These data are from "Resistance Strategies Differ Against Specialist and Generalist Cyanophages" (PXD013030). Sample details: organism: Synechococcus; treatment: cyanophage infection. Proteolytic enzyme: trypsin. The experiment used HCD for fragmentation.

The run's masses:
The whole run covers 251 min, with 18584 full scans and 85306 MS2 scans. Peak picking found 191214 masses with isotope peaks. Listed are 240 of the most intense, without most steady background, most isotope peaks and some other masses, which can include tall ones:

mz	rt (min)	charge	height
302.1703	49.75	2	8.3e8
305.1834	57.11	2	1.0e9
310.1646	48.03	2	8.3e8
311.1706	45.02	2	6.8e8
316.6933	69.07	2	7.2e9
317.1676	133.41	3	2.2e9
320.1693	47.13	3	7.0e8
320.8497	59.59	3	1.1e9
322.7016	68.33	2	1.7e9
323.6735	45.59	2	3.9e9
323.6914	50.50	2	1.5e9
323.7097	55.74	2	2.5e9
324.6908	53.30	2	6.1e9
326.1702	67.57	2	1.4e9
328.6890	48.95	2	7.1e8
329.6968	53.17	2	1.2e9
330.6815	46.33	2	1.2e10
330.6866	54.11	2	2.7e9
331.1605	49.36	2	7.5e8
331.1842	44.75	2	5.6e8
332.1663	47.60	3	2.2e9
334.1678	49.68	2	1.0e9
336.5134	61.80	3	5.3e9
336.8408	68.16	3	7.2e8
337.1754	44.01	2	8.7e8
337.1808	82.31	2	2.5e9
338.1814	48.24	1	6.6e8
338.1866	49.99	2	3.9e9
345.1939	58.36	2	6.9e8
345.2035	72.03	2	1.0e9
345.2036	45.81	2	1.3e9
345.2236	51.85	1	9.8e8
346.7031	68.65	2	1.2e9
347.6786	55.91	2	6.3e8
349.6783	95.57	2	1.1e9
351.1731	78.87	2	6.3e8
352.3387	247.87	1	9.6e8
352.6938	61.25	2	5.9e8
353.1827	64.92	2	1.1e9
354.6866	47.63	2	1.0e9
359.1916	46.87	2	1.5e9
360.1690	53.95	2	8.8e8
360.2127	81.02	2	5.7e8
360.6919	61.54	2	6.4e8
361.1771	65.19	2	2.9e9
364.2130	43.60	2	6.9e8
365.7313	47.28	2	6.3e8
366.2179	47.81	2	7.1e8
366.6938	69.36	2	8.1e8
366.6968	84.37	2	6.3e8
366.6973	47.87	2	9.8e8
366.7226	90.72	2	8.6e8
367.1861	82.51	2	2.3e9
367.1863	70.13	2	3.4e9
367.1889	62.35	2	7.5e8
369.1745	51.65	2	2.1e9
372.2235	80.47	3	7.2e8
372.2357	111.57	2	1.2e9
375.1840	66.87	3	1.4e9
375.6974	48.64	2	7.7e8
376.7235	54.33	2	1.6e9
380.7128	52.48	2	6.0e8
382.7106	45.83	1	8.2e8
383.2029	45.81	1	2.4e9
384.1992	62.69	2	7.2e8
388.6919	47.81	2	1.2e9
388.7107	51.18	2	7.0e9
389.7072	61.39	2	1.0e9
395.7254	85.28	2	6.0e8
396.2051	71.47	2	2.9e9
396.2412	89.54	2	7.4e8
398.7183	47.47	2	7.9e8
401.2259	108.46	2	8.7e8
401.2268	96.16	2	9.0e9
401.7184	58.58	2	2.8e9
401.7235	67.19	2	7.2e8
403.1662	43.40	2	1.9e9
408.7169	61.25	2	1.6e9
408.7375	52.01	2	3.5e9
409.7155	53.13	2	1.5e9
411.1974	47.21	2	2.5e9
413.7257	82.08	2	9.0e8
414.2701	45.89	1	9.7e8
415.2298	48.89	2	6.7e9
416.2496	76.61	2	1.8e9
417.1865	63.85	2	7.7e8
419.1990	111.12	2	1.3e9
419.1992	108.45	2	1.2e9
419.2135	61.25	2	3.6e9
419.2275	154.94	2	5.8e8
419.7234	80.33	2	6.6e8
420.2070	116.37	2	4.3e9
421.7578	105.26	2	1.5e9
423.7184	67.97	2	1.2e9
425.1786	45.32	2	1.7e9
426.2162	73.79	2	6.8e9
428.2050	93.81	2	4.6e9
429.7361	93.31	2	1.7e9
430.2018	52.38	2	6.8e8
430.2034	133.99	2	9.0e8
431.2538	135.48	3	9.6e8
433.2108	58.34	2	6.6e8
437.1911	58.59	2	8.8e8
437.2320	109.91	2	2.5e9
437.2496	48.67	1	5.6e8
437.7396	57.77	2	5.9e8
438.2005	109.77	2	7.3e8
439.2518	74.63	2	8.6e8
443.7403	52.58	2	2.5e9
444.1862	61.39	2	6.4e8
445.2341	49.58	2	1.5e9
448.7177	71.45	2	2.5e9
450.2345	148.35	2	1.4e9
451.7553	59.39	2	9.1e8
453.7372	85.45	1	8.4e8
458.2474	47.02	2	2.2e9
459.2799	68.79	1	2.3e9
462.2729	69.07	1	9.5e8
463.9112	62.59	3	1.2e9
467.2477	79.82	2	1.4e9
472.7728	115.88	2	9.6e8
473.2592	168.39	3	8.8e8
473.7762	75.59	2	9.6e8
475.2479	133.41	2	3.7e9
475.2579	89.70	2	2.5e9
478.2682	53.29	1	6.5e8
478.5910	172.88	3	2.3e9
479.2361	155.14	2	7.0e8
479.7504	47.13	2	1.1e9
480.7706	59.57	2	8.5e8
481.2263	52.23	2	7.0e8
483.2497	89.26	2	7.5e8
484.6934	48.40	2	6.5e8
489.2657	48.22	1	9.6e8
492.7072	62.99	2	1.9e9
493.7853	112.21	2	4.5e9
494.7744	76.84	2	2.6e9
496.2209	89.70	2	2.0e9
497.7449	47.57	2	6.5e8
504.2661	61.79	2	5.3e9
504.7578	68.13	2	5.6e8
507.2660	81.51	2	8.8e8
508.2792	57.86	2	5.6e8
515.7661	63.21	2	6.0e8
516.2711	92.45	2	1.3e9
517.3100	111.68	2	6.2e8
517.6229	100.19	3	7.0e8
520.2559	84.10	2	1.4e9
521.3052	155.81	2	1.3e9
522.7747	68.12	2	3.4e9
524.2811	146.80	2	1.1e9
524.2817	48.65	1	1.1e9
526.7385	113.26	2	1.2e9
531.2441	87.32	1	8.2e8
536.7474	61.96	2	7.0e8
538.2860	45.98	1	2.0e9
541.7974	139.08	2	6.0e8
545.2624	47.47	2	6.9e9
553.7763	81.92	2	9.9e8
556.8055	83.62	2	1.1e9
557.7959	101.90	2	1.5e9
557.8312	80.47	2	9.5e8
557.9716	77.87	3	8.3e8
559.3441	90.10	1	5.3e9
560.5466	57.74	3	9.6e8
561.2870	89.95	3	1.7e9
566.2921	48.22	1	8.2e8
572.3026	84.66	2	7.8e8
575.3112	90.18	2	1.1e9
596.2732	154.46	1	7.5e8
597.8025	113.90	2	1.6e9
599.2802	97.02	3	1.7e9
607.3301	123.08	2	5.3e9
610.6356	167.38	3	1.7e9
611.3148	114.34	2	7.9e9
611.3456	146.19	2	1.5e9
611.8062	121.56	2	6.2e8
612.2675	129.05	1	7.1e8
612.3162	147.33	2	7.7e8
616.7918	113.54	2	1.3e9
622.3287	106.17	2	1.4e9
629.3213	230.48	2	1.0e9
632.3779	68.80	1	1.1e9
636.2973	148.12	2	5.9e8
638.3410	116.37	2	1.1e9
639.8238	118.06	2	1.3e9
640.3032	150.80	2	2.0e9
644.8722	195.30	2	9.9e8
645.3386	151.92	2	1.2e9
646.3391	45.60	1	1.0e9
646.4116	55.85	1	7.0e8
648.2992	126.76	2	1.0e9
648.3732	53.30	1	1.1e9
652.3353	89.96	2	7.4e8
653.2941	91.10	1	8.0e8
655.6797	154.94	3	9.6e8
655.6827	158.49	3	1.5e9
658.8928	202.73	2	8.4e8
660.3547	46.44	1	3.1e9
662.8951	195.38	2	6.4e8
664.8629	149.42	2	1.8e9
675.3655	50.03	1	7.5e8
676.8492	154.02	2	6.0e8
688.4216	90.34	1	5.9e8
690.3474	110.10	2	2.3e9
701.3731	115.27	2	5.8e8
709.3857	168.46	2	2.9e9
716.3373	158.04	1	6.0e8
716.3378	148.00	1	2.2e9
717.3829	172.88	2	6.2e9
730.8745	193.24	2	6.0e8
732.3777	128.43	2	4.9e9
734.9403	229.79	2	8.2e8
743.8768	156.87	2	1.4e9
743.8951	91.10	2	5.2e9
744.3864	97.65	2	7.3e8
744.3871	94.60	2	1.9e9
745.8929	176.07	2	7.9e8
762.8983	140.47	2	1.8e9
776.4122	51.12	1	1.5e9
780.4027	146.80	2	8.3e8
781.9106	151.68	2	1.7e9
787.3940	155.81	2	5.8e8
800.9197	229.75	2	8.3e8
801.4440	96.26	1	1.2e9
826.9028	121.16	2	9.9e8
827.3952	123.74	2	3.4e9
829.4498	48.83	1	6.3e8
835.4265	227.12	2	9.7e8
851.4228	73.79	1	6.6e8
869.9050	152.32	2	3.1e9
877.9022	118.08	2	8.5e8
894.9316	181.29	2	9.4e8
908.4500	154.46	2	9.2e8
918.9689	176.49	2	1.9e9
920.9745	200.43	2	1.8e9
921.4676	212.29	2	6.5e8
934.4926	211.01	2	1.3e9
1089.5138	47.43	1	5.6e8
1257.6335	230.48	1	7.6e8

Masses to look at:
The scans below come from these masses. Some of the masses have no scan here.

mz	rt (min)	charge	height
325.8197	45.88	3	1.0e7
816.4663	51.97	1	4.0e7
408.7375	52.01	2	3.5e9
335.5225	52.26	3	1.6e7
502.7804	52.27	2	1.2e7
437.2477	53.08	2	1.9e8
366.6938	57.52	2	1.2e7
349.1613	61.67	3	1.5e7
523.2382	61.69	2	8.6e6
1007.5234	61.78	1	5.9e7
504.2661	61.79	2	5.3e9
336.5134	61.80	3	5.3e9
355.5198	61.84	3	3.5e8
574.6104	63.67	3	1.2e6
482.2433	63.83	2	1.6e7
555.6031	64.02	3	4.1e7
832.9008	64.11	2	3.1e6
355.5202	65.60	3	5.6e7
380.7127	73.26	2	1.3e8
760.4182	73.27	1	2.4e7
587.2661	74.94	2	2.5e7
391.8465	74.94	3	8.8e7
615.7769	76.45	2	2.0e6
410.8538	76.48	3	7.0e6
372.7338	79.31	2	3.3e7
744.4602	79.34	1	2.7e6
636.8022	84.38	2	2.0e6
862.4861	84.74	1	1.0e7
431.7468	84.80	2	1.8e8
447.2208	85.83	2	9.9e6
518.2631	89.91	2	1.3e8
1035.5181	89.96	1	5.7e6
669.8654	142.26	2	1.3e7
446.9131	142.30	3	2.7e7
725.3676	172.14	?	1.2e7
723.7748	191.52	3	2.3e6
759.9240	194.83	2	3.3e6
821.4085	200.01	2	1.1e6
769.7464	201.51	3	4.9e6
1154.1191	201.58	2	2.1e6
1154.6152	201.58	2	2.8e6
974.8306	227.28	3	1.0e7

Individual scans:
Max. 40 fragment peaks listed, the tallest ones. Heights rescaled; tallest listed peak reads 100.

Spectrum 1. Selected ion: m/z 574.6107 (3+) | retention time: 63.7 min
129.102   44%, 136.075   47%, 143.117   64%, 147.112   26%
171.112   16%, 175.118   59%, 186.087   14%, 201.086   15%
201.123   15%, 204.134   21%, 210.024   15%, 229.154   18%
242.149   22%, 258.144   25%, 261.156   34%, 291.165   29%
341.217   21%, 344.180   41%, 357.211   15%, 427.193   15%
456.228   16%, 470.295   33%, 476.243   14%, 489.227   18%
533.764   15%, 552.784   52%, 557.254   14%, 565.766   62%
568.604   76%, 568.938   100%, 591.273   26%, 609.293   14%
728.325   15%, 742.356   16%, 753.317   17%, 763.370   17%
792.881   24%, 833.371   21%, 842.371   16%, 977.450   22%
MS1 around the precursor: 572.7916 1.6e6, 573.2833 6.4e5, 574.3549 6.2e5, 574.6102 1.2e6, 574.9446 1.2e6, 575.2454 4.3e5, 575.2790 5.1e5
Peak annotations: y1 +R = 175.118 | y4 +TAE = 476.243 | y5 +D = 591.273 | y6 +H = 728.325 | y7 +N = 842.371 | y13++ = 742.356 | y14++ +T = 792.881 | b5 = 609.293 | b7-H2O = 763.370 | parent-H2O+++ = 568.604 | parent-NH3+++ = 568.938 | int AIAT = 357.211
Proposed peptide: HTE(+57.02)AIATVNHDTAER - 0.65

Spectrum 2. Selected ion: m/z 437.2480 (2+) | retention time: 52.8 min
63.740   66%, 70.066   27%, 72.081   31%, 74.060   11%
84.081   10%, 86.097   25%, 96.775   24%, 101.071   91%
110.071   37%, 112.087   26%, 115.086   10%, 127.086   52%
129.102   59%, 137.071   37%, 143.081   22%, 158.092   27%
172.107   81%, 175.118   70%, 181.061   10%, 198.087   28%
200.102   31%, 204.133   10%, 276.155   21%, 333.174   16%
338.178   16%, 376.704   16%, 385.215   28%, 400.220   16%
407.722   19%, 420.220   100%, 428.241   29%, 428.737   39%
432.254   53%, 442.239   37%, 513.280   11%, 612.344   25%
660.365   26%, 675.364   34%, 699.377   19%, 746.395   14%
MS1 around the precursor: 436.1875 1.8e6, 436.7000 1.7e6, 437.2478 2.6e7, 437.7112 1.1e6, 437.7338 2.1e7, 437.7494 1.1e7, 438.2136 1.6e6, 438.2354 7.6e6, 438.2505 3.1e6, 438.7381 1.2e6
Peak annotations: y1 +R = 175.118 | y4 +AVS = 432.254 | y6 +LD = 660.365 | b3 +(+57.02)-RLD = 442.239 | b4 +A = 513.280 | b5 +V = 612.344 | b6 +S = 699.377 | y1-NH3 = 158.092 | parent-H2O++ = 428.241 | parent-NH3++ = 428.737 | imm. V = 72.081 | imm. L/I = 86.097 | imm. R-NH3 = 112.087
Proposed peptide: (+57.02)-RLDAVSR - 0.75

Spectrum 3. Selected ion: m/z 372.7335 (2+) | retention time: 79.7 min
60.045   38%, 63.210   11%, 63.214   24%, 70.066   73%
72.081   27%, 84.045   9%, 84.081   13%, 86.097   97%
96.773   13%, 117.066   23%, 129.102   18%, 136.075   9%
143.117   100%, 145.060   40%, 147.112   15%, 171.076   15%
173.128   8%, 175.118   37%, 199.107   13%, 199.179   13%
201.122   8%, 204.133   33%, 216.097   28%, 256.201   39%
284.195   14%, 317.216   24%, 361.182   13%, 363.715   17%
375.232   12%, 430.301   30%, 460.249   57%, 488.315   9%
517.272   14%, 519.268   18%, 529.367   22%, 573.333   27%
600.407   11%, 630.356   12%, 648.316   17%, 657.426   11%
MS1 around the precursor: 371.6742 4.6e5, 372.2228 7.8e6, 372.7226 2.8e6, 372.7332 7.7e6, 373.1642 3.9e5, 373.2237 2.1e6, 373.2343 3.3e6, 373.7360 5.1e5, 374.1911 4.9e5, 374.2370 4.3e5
Peak annotations: y1 +K = 147.112 | y2 +G = 204.133 | y3 +I = 317.216 | y4 +L = 430.301 | y5 +V = 529.367 | y6 +A = 600.407 | y7 +G = 657.426 | b2 +SG = 145.060 | b3 +A = 216.097 | y1-H2O = 129.102 | a1 = 60.045 | a2 = 117.066 | int AVL = 284.195 | imm. V = 72.081 | imm. K-NH3 = 84.081 | imm. L/I = 86.097
Proposed peptide: SGAVLIGK - 0.99

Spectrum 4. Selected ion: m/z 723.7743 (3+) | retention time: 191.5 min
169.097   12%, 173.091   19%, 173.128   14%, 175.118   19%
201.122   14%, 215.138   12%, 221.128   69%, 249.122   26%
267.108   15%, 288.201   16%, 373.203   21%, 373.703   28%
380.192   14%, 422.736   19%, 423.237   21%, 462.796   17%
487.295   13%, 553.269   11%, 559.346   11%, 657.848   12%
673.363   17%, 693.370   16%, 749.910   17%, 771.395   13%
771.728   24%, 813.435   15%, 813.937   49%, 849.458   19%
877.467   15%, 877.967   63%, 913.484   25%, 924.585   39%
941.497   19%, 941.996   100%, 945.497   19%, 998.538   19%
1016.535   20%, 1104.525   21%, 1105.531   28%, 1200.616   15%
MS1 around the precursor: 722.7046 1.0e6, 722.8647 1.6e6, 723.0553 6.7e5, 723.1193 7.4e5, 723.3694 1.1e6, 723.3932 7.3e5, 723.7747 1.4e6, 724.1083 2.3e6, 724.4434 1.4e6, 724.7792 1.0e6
Peak annotations: none
Proposed peptide: no peptide assigned

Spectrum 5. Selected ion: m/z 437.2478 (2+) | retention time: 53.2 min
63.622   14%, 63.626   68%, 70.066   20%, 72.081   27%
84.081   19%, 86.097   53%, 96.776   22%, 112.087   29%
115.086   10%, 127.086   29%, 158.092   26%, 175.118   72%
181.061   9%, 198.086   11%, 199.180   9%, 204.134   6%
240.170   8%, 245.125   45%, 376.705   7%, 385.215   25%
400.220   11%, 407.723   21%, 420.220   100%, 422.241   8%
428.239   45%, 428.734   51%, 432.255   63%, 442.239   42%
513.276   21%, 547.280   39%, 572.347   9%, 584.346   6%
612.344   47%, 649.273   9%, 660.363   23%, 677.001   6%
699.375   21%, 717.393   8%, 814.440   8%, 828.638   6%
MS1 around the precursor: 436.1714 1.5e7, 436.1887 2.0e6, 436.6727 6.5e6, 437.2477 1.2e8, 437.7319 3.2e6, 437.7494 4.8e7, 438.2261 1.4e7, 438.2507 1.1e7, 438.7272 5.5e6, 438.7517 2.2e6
Peak annotations: y1 +R = 175.118 | y4 +AVS = 432.255 | y5 +D = 547.280 | y6 +L = 660.363 | b3 +(+57.02)-RLD = 442.239 | b4 +A = 513.276 | b5 +V = 612.344 | b6 +S = 699.375 | y1-NH3 = 158.092 | y2-NH3 = 245.125 | a5 = 584.346 | parent-H2O++ = 428.239 | parent-NH3++ = 428.734 | imm. V = 72.081 | imm. L/I = 86.097 | imm. R-NH3 = 112.087
Proposed peptide: (+57.02)-RLDAVSR - 0.70

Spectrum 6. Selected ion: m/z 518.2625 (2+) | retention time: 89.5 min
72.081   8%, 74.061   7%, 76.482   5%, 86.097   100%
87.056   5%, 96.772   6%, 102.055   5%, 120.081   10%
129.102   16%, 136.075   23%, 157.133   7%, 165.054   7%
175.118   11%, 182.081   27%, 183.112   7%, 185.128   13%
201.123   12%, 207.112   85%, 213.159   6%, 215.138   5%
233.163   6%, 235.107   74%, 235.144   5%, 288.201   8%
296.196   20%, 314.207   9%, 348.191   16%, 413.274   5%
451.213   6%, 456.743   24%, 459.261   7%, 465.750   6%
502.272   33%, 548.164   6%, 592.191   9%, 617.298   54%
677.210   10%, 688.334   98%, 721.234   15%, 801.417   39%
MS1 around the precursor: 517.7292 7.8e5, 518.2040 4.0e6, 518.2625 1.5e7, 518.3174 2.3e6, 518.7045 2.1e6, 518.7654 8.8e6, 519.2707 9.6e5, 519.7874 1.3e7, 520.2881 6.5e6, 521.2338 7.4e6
Peak annotations: y1 +R = 175.118 | y4 +GNK(+27.99) = 502.272 | y5 +D = 617.298 | y6 +A = 688.334 | y7 +I = 801.417 | b2 +SF = 235.107 | b3 +I = 348.191 | a2 = 207.112 | int IA-CO = 157.133 | int IA = 185.128 | imm. L/I = 86.097 | imm. N = 87.056 | imm. F = 120.081
Proposed peptide: SFIADGNK(+27.99)R - 0.90

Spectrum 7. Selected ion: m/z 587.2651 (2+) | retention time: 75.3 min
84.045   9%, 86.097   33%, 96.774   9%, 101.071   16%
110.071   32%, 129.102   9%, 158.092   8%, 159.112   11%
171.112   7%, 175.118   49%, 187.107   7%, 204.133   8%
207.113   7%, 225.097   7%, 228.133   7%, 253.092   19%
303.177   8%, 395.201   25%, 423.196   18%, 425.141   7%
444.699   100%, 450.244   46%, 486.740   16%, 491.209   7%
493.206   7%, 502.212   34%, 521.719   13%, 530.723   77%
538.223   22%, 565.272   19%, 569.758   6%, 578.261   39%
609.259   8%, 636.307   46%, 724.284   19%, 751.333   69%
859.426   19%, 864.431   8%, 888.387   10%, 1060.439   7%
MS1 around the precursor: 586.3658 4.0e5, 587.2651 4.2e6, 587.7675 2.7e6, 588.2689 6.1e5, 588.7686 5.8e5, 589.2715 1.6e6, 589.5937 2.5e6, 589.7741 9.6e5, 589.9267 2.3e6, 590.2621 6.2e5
Peak annotations: y1 +R = 175.118 | y2 +Q = 303.177 | y3 +F = 450.244 | y4 +D = 565.272 | y5 +A = 636.307 | y6 +D = 751.333 | y7 +H = 888.387 | y7++ = 444.699 | y8++ +D = 502.212 | y9 +G = 1060.439 | y9++ = 530.723 | b2 +LG = 171.112 | b4 +DH = 423.196 | b5 +D = 538.223 | b6 +A = 609.259 | b7 +D = 724.284 | y1-NH3 = 158.092 | y8-H2O++ = 493.206 | y9-H2O++ = 521.719 | b9-H2O++ = 491.209 | a4 = 395.201 | parent-H2O++ = 578.261 | int DH-CO = 225.097 | int DH = 253.092 | int GDHD = 425.141 | imm. Q-NH3 = 84.045 | imm. L/I = 86.097 | imm. Q = 101.071 | imm. H = 110.071
Proposed peptide: LGDHDADFQR - 0.99

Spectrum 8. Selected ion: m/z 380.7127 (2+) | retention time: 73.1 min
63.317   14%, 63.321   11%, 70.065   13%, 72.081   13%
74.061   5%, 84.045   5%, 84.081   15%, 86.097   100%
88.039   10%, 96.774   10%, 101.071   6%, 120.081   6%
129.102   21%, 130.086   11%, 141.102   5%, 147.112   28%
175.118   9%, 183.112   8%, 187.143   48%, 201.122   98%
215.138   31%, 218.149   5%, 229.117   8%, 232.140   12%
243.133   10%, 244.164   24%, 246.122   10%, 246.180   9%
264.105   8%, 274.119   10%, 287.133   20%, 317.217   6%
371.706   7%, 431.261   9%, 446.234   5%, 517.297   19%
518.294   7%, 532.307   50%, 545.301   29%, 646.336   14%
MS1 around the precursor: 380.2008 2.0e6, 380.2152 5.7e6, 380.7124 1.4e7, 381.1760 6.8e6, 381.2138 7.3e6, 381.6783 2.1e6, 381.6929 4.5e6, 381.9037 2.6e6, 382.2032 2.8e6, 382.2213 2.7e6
Peak annotations: y1 +K = 147.112 | y2 +V = 246.180 | y3 +A = 317.217 | y4 +N = 431.261 | y5 +T = 532.307 | b2 +DL = 229.117 | y1-H2O = 129.102 | y1-NH3 = 130.086 | a1 = 88.039 | a2 = 201.122 | parent-H2O++ = 371.706 | int LT-CO = 187.143 | int LT = 215.138 | int TNA = 287.133 | imm. V = 72.081 | imm. T = 74.061 | imm. K-NH3 = 84.081 | imm. L/I = 86.097
Proposed peptide: DLTNAVK - 0.99

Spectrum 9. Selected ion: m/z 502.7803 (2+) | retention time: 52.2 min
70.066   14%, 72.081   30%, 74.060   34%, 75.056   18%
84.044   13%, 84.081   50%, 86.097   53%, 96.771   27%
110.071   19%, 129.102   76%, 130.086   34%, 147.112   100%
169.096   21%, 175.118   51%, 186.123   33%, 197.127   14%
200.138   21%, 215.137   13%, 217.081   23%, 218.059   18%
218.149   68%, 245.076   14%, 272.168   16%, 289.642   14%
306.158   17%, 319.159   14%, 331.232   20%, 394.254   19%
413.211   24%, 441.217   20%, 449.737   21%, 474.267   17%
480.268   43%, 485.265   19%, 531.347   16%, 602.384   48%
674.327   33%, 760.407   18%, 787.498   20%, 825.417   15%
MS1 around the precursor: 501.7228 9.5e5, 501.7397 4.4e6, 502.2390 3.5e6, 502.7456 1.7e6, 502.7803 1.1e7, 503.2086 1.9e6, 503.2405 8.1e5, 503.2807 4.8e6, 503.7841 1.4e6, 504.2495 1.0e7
Peak annotations: y1 +K = 147.112 | y2 +A = 218.149 | y3 +L = 331.232 | y5 +TV = 531.347 | y6 +A = 602.384 | b6 = 674.327 | y1-H2O = 129.102 | y1-NH3 = 130.086 | y2-H2O = 200.138 | imm. V = 72.081 | imm. T = 74.060 | imm. K-NH3 = 84.081 | imm. L/I = 86.097
Proposed peptide: NC(+57.02)KATVLAK - 0.99

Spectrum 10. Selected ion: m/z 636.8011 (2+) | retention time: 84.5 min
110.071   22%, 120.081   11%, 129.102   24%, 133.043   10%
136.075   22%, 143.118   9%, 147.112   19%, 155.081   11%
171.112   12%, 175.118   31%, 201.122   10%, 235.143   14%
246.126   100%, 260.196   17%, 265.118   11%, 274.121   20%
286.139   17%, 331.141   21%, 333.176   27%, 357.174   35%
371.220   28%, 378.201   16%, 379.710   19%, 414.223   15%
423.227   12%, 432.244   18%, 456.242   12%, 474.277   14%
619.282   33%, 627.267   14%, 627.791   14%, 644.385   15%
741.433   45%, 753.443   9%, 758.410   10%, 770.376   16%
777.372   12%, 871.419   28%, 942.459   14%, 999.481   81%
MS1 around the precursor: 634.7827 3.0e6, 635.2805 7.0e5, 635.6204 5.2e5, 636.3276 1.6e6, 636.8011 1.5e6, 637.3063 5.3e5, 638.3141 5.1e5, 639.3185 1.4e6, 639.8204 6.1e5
Peak annotations: y1 +R = 175.118 | y6 = 770.376 | y7 +T = 871.419 | y8 +A = 942.459 | y9 +G = 999.481 | b2 +C(+57.02)I = 274.121 | b3 +G = 331.141 | a1 = 133.043 | a2 = 246.126 | parent-H2O++ = 627.791 | int IG-CO = 143.118 | int IG = 171.112 | imm. H = 110.071
Proposed peptide: C(+57.02)IGATTLDEHR - 0.99

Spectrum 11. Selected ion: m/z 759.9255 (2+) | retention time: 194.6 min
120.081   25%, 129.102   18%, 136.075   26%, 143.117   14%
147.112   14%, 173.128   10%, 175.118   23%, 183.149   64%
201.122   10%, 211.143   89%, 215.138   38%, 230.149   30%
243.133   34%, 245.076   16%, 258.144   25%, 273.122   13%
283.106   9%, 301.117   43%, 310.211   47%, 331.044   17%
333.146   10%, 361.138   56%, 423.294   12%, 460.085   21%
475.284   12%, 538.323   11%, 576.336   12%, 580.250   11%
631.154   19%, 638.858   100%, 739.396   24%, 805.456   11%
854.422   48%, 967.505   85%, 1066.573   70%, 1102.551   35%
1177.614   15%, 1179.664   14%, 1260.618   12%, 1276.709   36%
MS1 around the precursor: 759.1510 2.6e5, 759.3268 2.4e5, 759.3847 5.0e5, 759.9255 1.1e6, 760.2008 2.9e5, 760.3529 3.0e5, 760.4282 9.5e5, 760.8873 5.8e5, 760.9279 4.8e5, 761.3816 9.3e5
Peak annotations: y1 +K = 147.112 | y4 +SLQ = 475.284 | y5 +T = 576.336 | y6 +Y = 739.396 | y7 +D = 854.422 | y8 +L = 967.505 | y9 +V = 1066.573 | y10 +L = 1179.664 | y11 +P = 1276.709 | y11++ = 638.858 | b2 +LE = 243.133 | y1-H2O = 129.102 | y2-NH3 = 258.144 | a2 = 215.138 | int SL-CO = 173.128 | int PL-CO = 183.149 | int SL = 201.122 | int PL = 211.143 | int PLV = 310.211 | int PLVL = 423.294 | int PLVLD = 538.323 | imm. Y = 136.075
Proposed peptide: LEPLVLDYTSLQK - 0.99

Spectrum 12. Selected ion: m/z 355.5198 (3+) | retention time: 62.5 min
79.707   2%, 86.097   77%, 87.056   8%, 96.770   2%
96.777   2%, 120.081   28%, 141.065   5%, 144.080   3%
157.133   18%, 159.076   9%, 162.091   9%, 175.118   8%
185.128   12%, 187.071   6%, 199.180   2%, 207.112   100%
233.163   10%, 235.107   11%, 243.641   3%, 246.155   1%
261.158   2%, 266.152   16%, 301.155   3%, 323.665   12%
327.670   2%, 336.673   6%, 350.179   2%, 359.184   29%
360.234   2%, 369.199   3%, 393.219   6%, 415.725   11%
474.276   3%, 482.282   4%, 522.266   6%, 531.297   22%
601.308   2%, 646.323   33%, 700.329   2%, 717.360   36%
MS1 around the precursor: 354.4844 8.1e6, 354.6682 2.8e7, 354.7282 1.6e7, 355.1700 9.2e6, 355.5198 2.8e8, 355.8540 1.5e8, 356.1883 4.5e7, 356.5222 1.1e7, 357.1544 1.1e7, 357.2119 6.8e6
Compared with scan 6, the neutral mass is about 29.03 Da heavier. Shared peaks include scan 6's b2 and y1. Shifted by that mass: scan 6's y4 to 531.297, y5 to 646.323, y6 to 717.360.
Peak annotations: y1 +R = 175.118 | y2 +K(+57.02) = 360.234 | y3 +N = 474.276 | y4 +G = 531.297 | y4++ = 266.152 | y5 +D = 646.323 | y5++ = 323.665 | y6 +A = 717.360 | y6++ = 359.184 | y7++ +I = 415.725 | b2 +SF = 235.107 | y6-NH3 = 700.329 | y6-H2O++ = 350.179 | a2 = 207.112 | int IA-CO = 157.133 | int AD-CO = 159.076 | int IA = 185.128 | int AD = 187.071 | int FI-CO = 233.163 | int FI = 261.158 | imm. L/I = 86.097 | imm. N = 87.056 | imm. F = 120.081
Proposed peptide: SFIADGNK(+57.02)R - 0.90

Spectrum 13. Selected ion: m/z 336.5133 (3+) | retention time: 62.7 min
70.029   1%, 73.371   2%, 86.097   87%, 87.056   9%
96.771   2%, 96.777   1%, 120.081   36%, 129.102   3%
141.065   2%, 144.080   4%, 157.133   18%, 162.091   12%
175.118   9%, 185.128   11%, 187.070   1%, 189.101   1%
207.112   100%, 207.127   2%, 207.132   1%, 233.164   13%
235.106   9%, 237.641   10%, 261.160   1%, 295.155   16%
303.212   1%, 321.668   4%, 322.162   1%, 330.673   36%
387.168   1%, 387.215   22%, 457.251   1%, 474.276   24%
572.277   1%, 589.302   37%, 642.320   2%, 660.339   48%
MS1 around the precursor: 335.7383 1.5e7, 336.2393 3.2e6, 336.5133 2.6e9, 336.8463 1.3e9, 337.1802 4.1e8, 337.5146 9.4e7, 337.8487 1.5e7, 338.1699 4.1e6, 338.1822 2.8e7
Relative to scan 12, the neutral mass is about 57.02 Da lighter. The peaks in common include scan 12's b2 and y1. Moved by the same mass, divided by the ion's charge: that scan's y2 to 303.212, y4 to 474.276, y4++ to 237.641, y5 to 589.302, y5++ to 295.155.
Peak annotations: y1 +R = 175.118 | y2 +K = 303.212 | y4 +GN = 474.276 | y4++ = 237.641 | y5 +D = 589.302 | y5++ = 295.155 | y6 +A = 660.339 | y6++ = 330.673 | y7++ +I = 387.215 | b2 +SF = 235.106 | y4-NH3 = 457.251 | y5-NH3 = 572.277 | y6-H2O++ = 321.668 | y6-NH3++ = 322.162 | a2 = 207.112 | int IA-CO = 157.133 | int IA = 185.128 | int AD = 187.070 | int FI-CO = 233.164 | int FI = 261.160 | imm. L/I = 86.097 | imm. N = 87.056 | imm. F = 120.081
Proposed peptide: SFIADGNKR - 0.99

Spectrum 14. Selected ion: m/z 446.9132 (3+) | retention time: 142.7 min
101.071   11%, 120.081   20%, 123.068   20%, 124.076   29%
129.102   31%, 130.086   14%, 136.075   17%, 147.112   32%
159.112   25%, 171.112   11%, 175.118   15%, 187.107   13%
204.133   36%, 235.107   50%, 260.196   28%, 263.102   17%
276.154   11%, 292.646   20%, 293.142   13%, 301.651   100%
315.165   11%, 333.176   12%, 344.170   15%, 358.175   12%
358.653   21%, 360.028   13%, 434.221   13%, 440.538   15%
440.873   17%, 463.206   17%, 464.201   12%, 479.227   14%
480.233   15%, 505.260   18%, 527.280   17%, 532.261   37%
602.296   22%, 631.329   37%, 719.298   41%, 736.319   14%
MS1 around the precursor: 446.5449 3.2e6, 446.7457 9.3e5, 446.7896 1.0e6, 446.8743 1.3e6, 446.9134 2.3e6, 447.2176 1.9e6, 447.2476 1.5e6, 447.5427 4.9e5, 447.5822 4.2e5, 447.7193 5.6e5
Peak annotations: none
Proposed peptide: no reliable match

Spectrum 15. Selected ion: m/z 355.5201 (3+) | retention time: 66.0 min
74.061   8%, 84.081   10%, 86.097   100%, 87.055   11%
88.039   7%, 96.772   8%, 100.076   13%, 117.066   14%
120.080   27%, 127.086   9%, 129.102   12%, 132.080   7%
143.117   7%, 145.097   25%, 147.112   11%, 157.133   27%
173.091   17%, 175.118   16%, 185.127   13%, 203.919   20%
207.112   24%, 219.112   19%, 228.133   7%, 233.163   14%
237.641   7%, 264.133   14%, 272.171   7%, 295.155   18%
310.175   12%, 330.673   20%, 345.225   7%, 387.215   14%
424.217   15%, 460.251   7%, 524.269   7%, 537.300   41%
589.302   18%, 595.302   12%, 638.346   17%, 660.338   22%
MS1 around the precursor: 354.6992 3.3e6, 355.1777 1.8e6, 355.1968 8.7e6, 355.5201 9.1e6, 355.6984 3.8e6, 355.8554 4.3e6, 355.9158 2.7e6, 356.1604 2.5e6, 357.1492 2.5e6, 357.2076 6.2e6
Peak annotations: none
Proposed peptide: unknown

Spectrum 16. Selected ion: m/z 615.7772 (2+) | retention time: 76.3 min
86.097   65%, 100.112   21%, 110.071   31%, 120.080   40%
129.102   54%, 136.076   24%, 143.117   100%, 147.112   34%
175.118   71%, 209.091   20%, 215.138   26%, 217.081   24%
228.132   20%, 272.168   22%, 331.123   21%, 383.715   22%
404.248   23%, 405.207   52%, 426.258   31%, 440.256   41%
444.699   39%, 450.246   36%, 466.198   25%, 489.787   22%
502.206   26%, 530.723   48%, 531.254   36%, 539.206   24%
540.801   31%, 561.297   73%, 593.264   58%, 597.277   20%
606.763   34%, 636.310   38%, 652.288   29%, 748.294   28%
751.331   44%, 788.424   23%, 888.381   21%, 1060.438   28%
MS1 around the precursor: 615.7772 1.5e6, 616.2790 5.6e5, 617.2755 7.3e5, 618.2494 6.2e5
Compared with scan 7, the neutral mass is about 57.02 Da heavier. Recurring here: scan 7's y3, y5, y6, y7, y7++, y8++, y9 and y9++. Moved by the same mass: scan 7's b2 to 228.132.
Peak annotations: y1 +R = 175.118 | y3 +FQ = 450.246 | y5 +AD = 636.310 | y6 +D = 751.331 | y7 +H = 888.381 | y7++ = 444.699 | y8++ +D = 502.206 | y9 +G = 1060.438 | y9++ = 530.723 | b2 +(+57.02)-LG = 228.132 | a1 = 143.117 | parent-H2O++ = 606.763 | imm. L/I = 86.097 | imm. H = 110.071 | imm. F = 120.080
Proposed peptide: (+57.02)-LGDHDADFQR - 0.85

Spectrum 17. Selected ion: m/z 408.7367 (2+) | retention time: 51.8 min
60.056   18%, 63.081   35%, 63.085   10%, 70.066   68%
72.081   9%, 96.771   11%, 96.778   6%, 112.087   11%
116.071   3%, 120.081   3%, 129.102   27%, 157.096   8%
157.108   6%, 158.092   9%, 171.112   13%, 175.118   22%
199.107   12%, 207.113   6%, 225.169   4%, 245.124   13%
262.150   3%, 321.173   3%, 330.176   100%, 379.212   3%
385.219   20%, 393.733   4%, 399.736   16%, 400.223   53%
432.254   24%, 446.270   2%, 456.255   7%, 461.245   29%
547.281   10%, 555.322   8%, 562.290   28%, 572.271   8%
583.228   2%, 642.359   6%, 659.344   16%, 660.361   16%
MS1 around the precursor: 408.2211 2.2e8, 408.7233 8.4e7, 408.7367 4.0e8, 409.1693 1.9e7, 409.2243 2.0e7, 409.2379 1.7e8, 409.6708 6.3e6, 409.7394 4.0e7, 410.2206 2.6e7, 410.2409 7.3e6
Peak annotations: y1 +R = 175.118 | y2 +S = 262.150 | y4 +AV = 432.254 | y5 +D = 547.281 | y6 +L = 660.361 | b3 +RLD = 385.219 | b4 +A = 456.255 | b5 +V = 555.322 | b6 +S = 642.359 | y1-H2O = 157.108 | y1-NH3 = 158.092 | y2-NH3 = 245.124 | parent-H2O++ = 399.736 | parent-NH3++ = 400.223 | imm. V = 72.081 | imm. R-NH3 = 112.087
Proposed peptide: RLDAVSR - 0.99

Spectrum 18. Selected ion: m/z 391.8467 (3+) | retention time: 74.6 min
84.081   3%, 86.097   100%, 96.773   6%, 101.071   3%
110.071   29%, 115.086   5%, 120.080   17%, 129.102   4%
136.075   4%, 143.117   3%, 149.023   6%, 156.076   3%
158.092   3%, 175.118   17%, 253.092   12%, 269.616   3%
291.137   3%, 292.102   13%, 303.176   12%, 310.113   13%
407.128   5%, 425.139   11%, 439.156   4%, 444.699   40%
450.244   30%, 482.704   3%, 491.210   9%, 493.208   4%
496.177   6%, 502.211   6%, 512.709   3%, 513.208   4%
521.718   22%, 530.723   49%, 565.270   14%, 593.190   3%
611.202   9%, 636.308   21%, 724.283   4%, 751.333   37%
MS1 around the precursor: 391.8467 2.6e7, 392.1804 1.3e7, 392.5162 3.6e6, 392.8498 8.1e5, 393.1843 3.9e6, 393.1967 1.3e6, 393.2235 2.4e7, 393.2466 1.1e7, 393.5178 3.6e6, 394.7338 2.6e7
The same neutral mass as scan 7, in a different charge state. The peaks in common include that scan's y2, y3, y4, y5, y6, y7++, y8++ and y9++.
Peak annotations: y1 +R = 175.118 | y2 +Q = 303.176 | y3 +F = 450.244 | y4 +D = 565.270 | y5 +A = 636.308 | y6 +D = 751.333 | y7++ +H = 444.699 | y8++ +D = 502.211 | y9++ +G = 530.723 | b5++ = 269.616 | b7 +AD = 724.283 | y1-NH3 = 158.092 | y8-H2O++ = 493.208 | y9-H2O++ = 521.718 | a2 = 143.117 | int DH = 253.092 | int GDH = 310.113 | int GDHD = 425.139 | int DHDA = 439.156 | imm. L/I = 86.097 | imm. Q = 101.071 | imm. H = 110.071 | imm. F = 120.080
Proposed peptide: LGDHDADFQR - 0.99

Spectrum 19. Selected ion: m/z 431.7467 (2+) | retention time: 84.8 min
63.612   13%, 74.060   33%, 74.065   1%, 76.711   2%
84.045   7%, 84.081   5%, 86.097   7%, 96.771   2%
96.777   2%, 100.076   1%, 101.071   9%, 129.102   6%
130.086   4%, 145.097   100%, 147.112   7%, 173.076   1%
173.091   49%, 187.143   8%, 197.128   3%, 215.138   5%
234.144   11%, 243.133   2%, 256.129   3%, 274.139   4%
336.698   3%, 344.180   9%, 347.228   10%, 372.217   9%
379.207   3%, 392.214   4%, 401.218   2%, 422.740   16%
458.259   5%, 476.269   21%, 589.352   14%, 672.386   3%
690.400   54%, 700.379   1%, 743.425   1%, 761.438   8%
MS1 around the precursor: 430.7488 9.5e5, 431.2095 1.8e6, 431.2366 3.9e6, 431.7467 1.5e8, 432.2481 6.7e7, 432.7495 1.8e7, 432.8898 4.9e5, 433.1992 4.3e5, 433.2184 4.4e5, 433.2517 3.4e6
Peak annotations: y1 +K = 147.112 | y2 +S = 234.144 | y3 +L = 347.228 | y4 +E = 476.269 | y5 +I = 589.352 | y6 +T = 690.400 | y7 +A = 761.438 | b2 +TA = 173.091 | b3 +T = 274.139 | y1-H2O = 129.102 | y1-NH3 = 130.086 | y4-H2O = 458.259 | y6-H2O = 672.386 | y6-H2O++ = 336.698 | y7-H2O = 743.425 | y7-H2O++ = 372.217 | b3-H2O = 256.129 | a1 = 74.060 | a2 = 145.097 | parent-H2O++ = 422.740 | int TI-CO = 187.143 | int TI-H2O = 197.128 | int TI = 215.138 | int IE = 243.133 | int TIE = 344.180 | imm. E-H2O = 84.045 | imm. K-NH3 = 84.081 | imm. L/I = 86.097
Proposed peptide: TATIELSK - 0.99

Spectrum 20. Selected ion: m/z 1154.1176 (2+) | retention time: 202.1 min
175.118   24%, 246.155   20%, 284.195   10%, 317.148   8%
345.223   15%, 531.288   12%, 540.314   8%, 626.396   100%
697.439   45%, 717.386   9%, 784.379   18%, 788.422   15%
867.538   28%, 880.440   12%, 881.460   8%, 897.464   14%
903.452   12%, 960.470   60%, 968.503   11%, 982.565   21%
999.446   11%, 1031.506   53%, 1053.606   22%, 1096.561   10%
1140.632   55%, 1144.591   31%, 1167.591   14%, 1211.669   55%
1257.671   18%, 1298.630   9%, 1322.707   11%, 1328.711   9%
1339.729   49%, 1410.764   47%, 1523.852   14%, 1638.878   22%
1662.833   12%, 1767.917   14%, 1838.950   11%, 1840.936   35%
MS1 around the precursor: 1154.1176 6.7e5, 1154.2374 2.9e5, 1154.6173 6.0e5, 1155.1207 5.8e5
Peak annotations: y1 +R = 175.118 | y2 +A = 246.155 | y3 +V = 345.223 | y6 +PAL = 626.396 | y7 +A = 697.439 | y9 +GL = 867.538 | y10 +D = 982.565 | y11 +A = 1053.606 | y12 +S = 1140.632 | y13 +A = 1211.669 | y14 +Q = 1339.729 | y15 +A = 1410.764 | y16 +L = 1523.852 | y17 +D = 1638.878 | y18 +E = 1767.917 | y19 +A = 1838.950 | b3 +IVA = 284.195 | b6 +ANA = 540.314 | b8 +ED = 784.379 | b9 +L = 897.464 | b10 +A = 968.503 | b11 +Q = 1096.561 | b12 +A = 1167.591 | y14-NH3 = 1322.707 | b9-NH3 = 880.440
Proposed peptide: IVAANAEDLAQASADGLAPALVAR - 0.99

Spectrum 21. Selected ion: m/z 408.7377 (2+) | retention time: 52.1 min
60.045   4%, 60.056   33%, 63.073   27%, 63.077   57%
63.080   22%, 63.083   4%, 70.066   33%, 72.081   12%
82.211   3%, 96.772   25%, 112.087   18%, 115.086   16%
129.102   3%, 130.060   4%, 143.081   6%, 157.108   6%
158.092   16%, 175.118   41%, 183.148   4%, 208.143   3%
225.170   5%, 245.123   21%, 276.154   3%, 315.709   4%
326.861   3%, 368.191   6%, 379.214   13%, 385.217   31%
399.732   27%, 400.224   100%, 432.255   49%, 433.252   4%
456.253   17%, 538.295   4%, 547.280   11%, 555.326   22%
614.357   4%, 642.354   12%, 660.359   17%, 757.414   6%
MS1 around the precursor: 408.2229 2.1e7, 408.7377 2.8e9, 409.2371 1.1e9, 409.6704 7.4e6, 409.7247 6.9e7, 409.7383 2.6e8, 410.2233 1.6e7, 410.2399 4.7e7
The same precursor as scan 17 and at about the same time. Shared peaks include that scan's b3, b4, b5, b6, y1, y4, y5 and y6.
Peak annotations: y1 +R = 175.118 | y4 +AVS = 432.255 | y5 +D = 547.280 | y6 +L = 660.359 | b3 +RLD = 385.217 | b4 +A = 456.253 | b5 +V = 555.326 | b6 +S = 642.354 | y1-H2O = 157.108 | y1-NH3 = 158.092 | y2-NH3 = 245.123 | b3-NH3 = 368.191 | b5-NH3 = 538.295 | a6 = 614.357 | parent-H2O++ = 399.732 | parent-NH3++ = 400.224 | imm. S = 60.045 | imm. V = 72.081 | imm. R-NH3 = 112.087
Proposed peptide: RLDAVSR - 0.99

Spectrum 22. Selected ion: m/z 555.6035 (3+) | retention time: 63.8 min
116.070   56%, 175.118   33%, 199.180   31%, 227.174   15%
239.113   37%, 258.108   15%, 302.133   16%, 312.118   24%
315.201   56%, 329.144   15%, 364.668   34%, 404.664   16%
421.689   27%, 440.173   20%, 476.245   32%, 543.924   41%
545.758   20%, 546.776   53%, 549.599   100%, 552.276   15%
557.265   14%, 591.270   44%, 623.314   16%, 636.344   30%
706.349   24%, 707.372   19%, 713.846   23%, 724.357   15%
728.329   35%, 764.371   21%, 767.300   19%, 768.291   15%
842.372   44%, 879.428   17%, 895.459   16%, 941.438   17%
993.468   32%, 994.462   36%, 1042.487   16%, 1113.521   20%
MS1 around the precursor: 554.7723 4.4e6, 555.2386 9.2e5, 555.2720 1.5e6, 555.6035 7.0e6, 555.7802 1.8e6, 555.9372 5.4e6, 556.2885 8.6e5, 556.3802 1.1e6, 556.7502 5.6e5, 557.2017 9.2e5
Peak annotations: y1 +R = 175.118 | y4 +TAE = 476.245 | y5 +D = 591.270 | y6 +H = 728.329 | y6++ = 364.668 | y7 +N = 842.372 | y7++ = 421.689 | y8 +V = 941.438 | y9 +T = 1042.487 | y10 +A = 1113.521 | y10++ = 557.265 | y13++ +EAI = 713.846 | y14++ +T = 764.371 | b2 +HT = 239.113 | b5 +EAI = 552.276 | b6 +A = 623.314 | b7 +T = 724.357 | b7-H2O = 706.349 | parent-H2O+++ = 549.599 | int TEA = 302.133
Proposed peptide: HTEAIATVNHDTAER - 0.99

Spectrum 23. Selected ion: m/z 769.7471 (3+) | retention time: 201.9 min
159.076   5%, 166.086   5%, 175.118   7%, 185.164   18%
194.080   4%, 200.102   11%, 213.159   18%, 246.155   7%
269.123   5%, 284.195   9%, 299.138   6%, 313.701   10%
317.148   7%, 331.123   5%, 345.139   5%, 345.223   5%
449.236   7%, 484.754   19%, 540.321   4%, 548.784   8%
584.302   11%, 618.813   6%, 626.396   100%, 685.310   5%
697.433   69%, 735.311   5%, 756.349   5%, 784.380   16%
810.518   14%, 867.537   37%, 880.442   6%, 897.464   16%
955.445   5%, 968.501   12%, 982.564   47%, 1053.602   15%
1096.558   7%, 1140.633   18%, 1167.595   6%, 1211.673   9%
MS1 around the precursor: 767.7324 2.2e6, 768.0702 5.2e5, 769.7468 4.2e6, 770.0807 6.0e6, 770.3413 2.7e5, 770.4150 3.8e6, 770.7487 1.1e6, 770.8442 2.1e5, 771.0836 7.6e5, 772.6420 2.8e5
Same neutral mass as scan 20, in a different charge state and at about the same time. Shared peaks include scan 20's y3, y6, y7, y9, y10, y11, y12 and y13.
Peak annotations: y1 +R = 175.118 | y2 +A = 246.155 | y3 +V = 345.223 | y6 +PAL = 626.396 | y6++ = 313.701 | y7 +A = 697.433 | y8 +L = 810.518 | y9 +G = 867.537 | y10 +D = 982.564 | y11 +A = 1053.602 | y12 +S = 1140.633 | y13 +A = 1211.673 | b2 +IV = 213.159 | b3 +A = 284.195 | b8 = 784.380 | b9 +L = 897.464 | b10 +A = 968.501 | b11 +Q = 1096.558 | b12 +A = 1167.595 | b9-NH3 = 880.442 | a2 = 185.164 | int AS = 159.076 | int AQ = 200.102 | int SADG = 331.123 | int ASAD = 345.139
Proposed peptide: IVAANAEDLAQASADGLAPALVAR - 0.99

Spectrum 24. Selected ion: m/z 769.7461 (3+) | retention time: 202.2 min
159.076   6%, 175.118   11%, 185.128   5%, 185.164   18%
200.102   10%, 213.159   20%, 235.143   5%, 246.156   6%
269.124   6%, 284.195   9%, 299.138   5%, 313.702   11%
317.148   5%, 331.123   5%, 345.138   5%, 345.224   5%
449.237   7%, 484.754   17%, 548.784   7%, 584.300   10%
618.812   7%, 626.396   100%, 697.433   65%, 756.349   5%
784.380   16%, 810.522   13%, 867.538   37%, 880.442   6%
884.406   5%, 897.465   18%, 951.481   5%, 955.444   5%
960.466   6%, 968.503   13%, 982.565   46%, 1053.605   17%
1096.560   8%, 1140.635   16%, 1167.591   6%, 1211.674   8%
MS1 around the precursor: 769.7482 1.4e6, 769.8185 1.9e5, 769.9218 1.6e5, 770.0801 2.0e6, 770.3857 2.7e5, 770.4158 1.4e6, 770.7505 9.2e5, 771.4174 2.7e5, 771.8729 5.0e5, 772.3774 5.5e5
Same precursor as scan 23 and at about the same time. The peaks in common include scan 23's y6++, y7, y8, y9, y10, y11, y12 and y13.
Peak annotations: y1 +R = 175.118 | y2 +A = 246.156 | y3 +V = 345.224 | y6 +PAL = 626.396 | y6++ = 313.702 | y7 +A = 697.433 | y8 +L = 810.522 | y9 +G = 867.538 | y10 +D = 982.565 | y11 +A = 1053.605 | y12 +S = 1140.635 | y13 +A = 1211.674 | b2 +IV = 213.159 | b3 +A = 284.195 | b8 = 784.380 | b9 +L = 897.465 | b10 +A = 968.503 | b11 +Q = 1096.560 | b12 +A = 1167.591 | b9-NH3 = 880.442 | b10-NH3 = 951.481 | a2 = 185.164 | int AS = 159.076 | int LA = 185.128 | int AQ = 200.102 | int SADG = 331.123 | int ASAD = 345.138
Proposed peptide: IVAANAEDLAQASADGLAPALVAR - 0.99

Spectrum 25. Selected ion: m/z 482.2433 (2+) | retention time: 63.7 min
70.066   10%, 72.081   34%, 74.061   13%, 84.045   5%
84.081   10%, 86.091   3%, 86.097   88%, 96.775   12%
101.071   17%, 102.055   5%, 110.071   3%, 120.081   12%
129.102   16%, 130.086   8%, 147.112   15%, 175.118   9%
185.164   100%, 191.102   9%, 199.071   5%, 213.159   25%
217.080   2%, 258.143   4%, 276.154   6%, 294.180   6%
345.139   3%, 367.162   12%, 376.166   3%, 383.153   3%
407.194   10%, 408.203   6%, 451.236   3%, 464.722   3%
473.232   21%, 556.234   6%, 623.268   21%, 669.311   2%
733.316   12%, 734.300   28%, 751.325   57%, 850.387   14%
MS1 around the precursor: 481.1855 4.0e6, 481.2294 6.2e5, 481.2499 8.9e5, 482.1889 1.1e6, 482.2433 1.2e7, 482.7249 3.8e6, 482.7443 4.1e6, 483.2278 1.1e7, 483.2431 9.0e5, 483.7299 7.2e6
Peak annotations: y1 +K = 147.112 | y2 +E = 276.154 | y3 +M = 407.194 | y5 +SE = 623.268 | y6 +Q = 751.325 | y6++ = 376.166 | y7 +V = 850.387 | b2 +LV = 213.159 | y1-H2O = 129.102 | y1-NH3 = 130.086 | y2-H2O = 258.143 | y6-H2O = 733.316 | y6-NH3 = 734.300 | y6-H2O++ = 367.162 | a2 = 185.164 | parent-H2O++ = 473.232 | int SE-H2O = 199.071 | int SE = 217.080 | int QSE = 345.139 | imm. V = 72.081 | imm. E-H2O = 84.045 | imm. K-NH3 = 84.081 | imm. L/I = 86.097 | imm. Q = 101.071 | imm. E = 102.055
Proposed peptide: LVQSEMEK - 0.99

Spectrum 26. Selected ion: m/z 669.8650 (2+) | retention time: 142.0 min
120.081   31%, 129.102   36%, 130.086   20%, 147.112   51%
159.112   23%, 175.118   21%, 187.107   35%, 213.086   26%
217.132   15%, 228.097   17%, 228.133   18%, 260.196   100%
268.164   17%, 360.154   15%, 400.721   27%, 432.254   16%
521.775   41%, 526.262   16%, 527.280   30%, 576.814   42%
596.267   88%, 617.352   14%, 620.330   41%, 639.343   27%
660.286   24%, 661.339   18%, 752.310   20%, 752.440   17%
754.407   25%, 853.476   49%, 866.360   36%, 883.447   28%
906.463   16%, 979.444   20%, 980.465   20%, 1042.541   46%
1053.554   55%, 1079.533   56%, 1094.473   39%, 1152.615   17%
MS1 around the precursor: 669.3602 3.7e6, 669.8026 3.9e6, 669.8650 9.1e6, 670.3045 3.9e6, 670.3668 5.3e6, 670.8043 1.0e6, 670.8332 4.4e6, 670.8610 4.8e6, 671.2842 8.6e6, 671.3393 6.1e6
Peak annotations: none
Proposed peptide: unknown

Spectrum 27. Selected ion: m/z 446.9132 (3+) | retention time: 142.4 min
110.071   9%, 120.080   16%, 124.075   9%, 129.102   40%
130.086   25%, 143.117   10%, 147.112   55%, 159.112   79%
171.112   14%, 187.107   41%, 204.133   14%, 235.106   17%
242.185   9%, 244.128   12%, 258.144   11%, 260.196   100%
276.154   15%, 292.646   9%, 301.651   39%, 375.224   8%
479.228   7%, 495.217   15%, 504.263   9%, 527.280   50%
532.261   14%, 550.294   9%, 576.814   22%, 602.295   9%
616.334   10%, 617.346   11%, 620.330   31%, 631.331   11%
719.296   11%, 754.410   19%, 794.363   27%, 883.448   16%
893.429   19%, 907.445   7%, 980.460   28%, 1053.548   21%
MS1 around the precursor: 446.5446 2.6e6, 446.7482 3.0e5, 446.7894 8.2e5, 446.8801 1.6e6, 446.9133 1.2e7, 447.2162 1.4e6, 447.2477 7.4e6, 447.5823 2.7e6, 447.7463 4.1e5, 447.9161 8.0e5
Peak annotations: none
Proposed peptide: unassigned

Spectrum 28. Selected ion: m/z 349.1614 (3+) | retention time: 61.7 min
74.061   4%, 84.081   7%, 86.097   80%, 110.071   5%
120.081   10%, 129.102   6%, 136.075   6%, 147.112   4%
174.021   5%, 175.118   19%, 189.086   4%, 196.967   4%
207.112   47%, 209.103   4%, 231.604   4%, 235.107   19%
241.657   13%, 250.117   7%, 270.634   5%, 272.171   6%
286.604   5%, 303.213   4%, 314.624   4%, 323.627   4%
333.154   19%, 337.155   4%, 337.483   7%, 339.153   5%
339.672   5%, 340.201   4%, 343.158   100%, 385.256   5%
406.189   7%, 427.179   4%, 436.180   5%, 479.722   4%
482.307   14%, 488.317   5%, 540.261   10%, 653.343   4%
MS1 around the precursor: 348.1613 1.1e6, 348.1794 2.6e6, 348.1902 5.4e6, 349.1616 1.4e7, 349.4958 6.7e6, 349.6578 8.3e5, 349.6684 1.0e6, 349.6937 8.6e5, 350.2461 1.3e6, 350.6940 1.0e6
Compared with scan 12, the neutral mass is about 19.08 Da lighter. Recurring here: scan 12's b2 and y1. Moved by the same mass, divided by the ion's charge: scan 12's y7++ to 406.189.
Peak annotations: y1 +R = 175.118 | y2 +K = 303.213 | y7++ = 406.189 | y8++ +F = 479.722 | b2 +SF = 235.107 | b8++ = 436.180 | b8-H2O++ = 427.179 | a2 = 207.112 | parent-H2O+++ = 343.158 | imm. K-NH3 = 84.081 | imm. L/I = 86.097 | imm. F = 120.081
Proposed peptide: SFIADGNKR plus a calcium ion in place of two protons (+37.947 Da), site not determined - 0.85

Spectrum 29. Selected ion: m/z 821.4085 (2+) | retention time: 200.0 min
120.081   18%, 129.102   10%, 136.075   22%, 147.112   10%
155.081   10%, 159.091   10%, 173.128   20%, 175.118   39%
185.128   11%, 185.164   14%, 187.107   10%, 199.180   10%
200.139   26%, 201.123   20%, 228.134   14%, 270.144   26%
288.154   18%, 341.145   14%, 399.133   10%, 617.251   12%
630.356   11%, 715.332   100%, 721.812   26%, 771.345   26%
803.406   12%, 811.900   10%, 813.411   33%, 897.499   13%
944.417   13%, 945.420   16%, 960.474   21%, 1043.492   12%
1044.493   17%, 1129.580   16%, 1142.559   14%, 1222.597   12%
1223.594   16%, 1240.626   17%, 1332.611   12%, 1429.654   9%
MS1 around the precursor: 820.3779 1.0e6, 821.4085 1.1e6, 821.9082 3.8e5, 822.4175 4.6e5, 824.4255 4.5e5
Peak annotations: y1 +K = 147.112 | y7 = 813.411 | y8 +F = 960.474 | y12 = 1332.611 | y13 +P = 1429.654 | y13++ = 715.332 | y1-H2O = 129.102 | a2 = 185.164 | int PGGE = 341.145 | int PGGEEF = 617.251 | imm. F = 120.081
Proposed peptide: LVPGGEEFPFTFSSK - 0.90

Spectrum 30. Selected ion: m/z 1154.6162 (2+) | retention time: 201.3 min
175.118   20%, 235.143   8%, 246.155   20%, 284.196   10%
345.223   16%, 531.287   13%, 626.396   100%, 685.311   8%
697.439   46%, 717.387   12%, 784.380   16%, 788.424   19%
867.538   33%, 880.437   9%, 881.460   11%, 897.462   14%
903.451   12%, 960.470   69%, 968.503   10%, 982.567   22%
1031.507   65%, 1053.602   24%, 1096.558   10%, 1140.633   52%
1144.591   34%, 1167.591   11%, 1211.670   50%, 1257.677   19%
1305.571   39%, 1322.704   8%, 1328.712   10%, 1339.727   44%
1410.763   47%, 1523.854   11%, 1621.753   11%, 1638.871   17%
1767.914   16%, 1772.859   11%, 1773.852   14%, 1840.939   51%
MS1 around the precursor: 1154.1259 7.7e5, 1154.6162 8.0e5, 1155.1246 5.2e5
Peak annotations: y1 +R = 175.118 | y2 +A = 246.155 | y3 +V = 345.223 | y6 +PAL = 626.396 | y7 +A = 697.439 | y9 +GL = 867.538 | y10 +D = 982.567 | y11 +A = 1053.602 | y12 +S = 1140.633 | y13 +A = 1211.670 | y14 +Q = 1339.727 | y15 +A = 1410.763 | y16 +L = 1523.854 | y17 +D = 1638.871 | y18 +E = 1767.914 | b3 +IVA = 284.196 | b8 = 784.380 | b9 +L = 897.462 | b10 +A = 968.503 | b11 +Q = 1096.558 | b12 +A = 1167.591 | y14-NH3 = 1322.704 | b9-NH3 = 880.437
Proposed peptide: IVAANAEDLAQASADGLAPALVAR selected as M+1 - 0.99

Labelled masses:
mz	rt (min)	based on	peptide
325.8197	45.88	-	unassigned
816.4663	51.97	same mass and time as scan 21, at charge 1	RLDAVSR
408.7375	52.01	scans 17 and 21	RLDAVSR
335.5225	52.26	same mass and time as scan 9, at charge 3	NC(+57.02)KATVLAK
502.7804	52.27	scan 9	NC(+57.02)KATVLAK
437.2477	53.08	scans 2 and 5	(+57.02)-RLDAVSR (uncertain)
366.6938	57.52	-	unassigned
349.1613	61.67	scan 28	SFIADGNKR with a calcium ion in place of two protons (+37.947 Da); the site is not settled
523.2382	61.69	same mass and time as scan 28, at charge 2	SFIADGNKR plus a calcium ion in place of two protons (+37.947 Da), site not determined
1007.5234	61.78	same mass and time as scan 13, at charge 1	SFIADGNKR
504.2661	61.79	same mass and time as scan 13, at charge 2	SFIADGNKR
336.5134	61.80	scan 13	SFIADGNKR
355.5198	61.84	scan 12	SFIADGNK(+57.02)R
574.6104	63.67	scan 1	HTE(+57.02)AIATVNHDTAER (uncertain)
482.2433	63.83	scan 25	LVQSEMEK
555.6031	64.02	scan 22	HTEAIATVNHDTAER
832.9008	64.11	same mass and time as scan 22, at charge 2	HTEAIATVNHDTAER
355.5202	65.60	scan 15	unassigned
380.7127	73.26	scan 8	DLTNAVK
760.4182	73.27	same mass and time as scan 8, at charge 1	DLTNAVK
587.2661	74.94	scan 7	LGDHDADFQR
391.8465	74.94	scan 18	LGDHDADFQR
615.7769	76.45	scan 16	(+57.02)-LGDHDADFQR
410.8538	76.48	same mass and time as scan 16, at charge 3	(+57.02)-LGDHDADFQR
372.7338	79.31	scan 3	SGAVLIGK
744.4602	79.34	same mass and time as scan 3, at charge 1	SGAVLIGK
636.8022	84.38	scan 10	C(+57.02)IGATTLDEHR
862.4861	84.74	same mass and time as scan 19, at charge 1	TATIELSK
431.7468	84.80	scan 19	TATIELSK
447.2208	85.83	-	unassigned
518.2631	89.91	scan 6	SFIADGNK(+27.99)R
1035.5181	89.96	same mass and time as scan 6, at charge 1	SFIADGNK(+27.99)R
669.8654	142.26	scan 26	unassigned
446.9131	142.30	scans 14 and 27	unassigned
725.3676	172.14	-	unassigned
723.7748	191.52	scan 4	unassigned
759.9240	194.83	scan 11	LEPLVLDYTSLQK
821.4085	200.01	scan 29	LVPGGEEFPFTFSSK
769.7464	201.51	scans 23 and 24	IVAANAEDLAQASADGLAPALVAR
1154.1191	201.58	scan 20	IVAANAEDLAQASADGLAPALVAR
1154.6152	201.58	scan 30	IVAANAEDLAQASADGLAPALVAR selected as M+1
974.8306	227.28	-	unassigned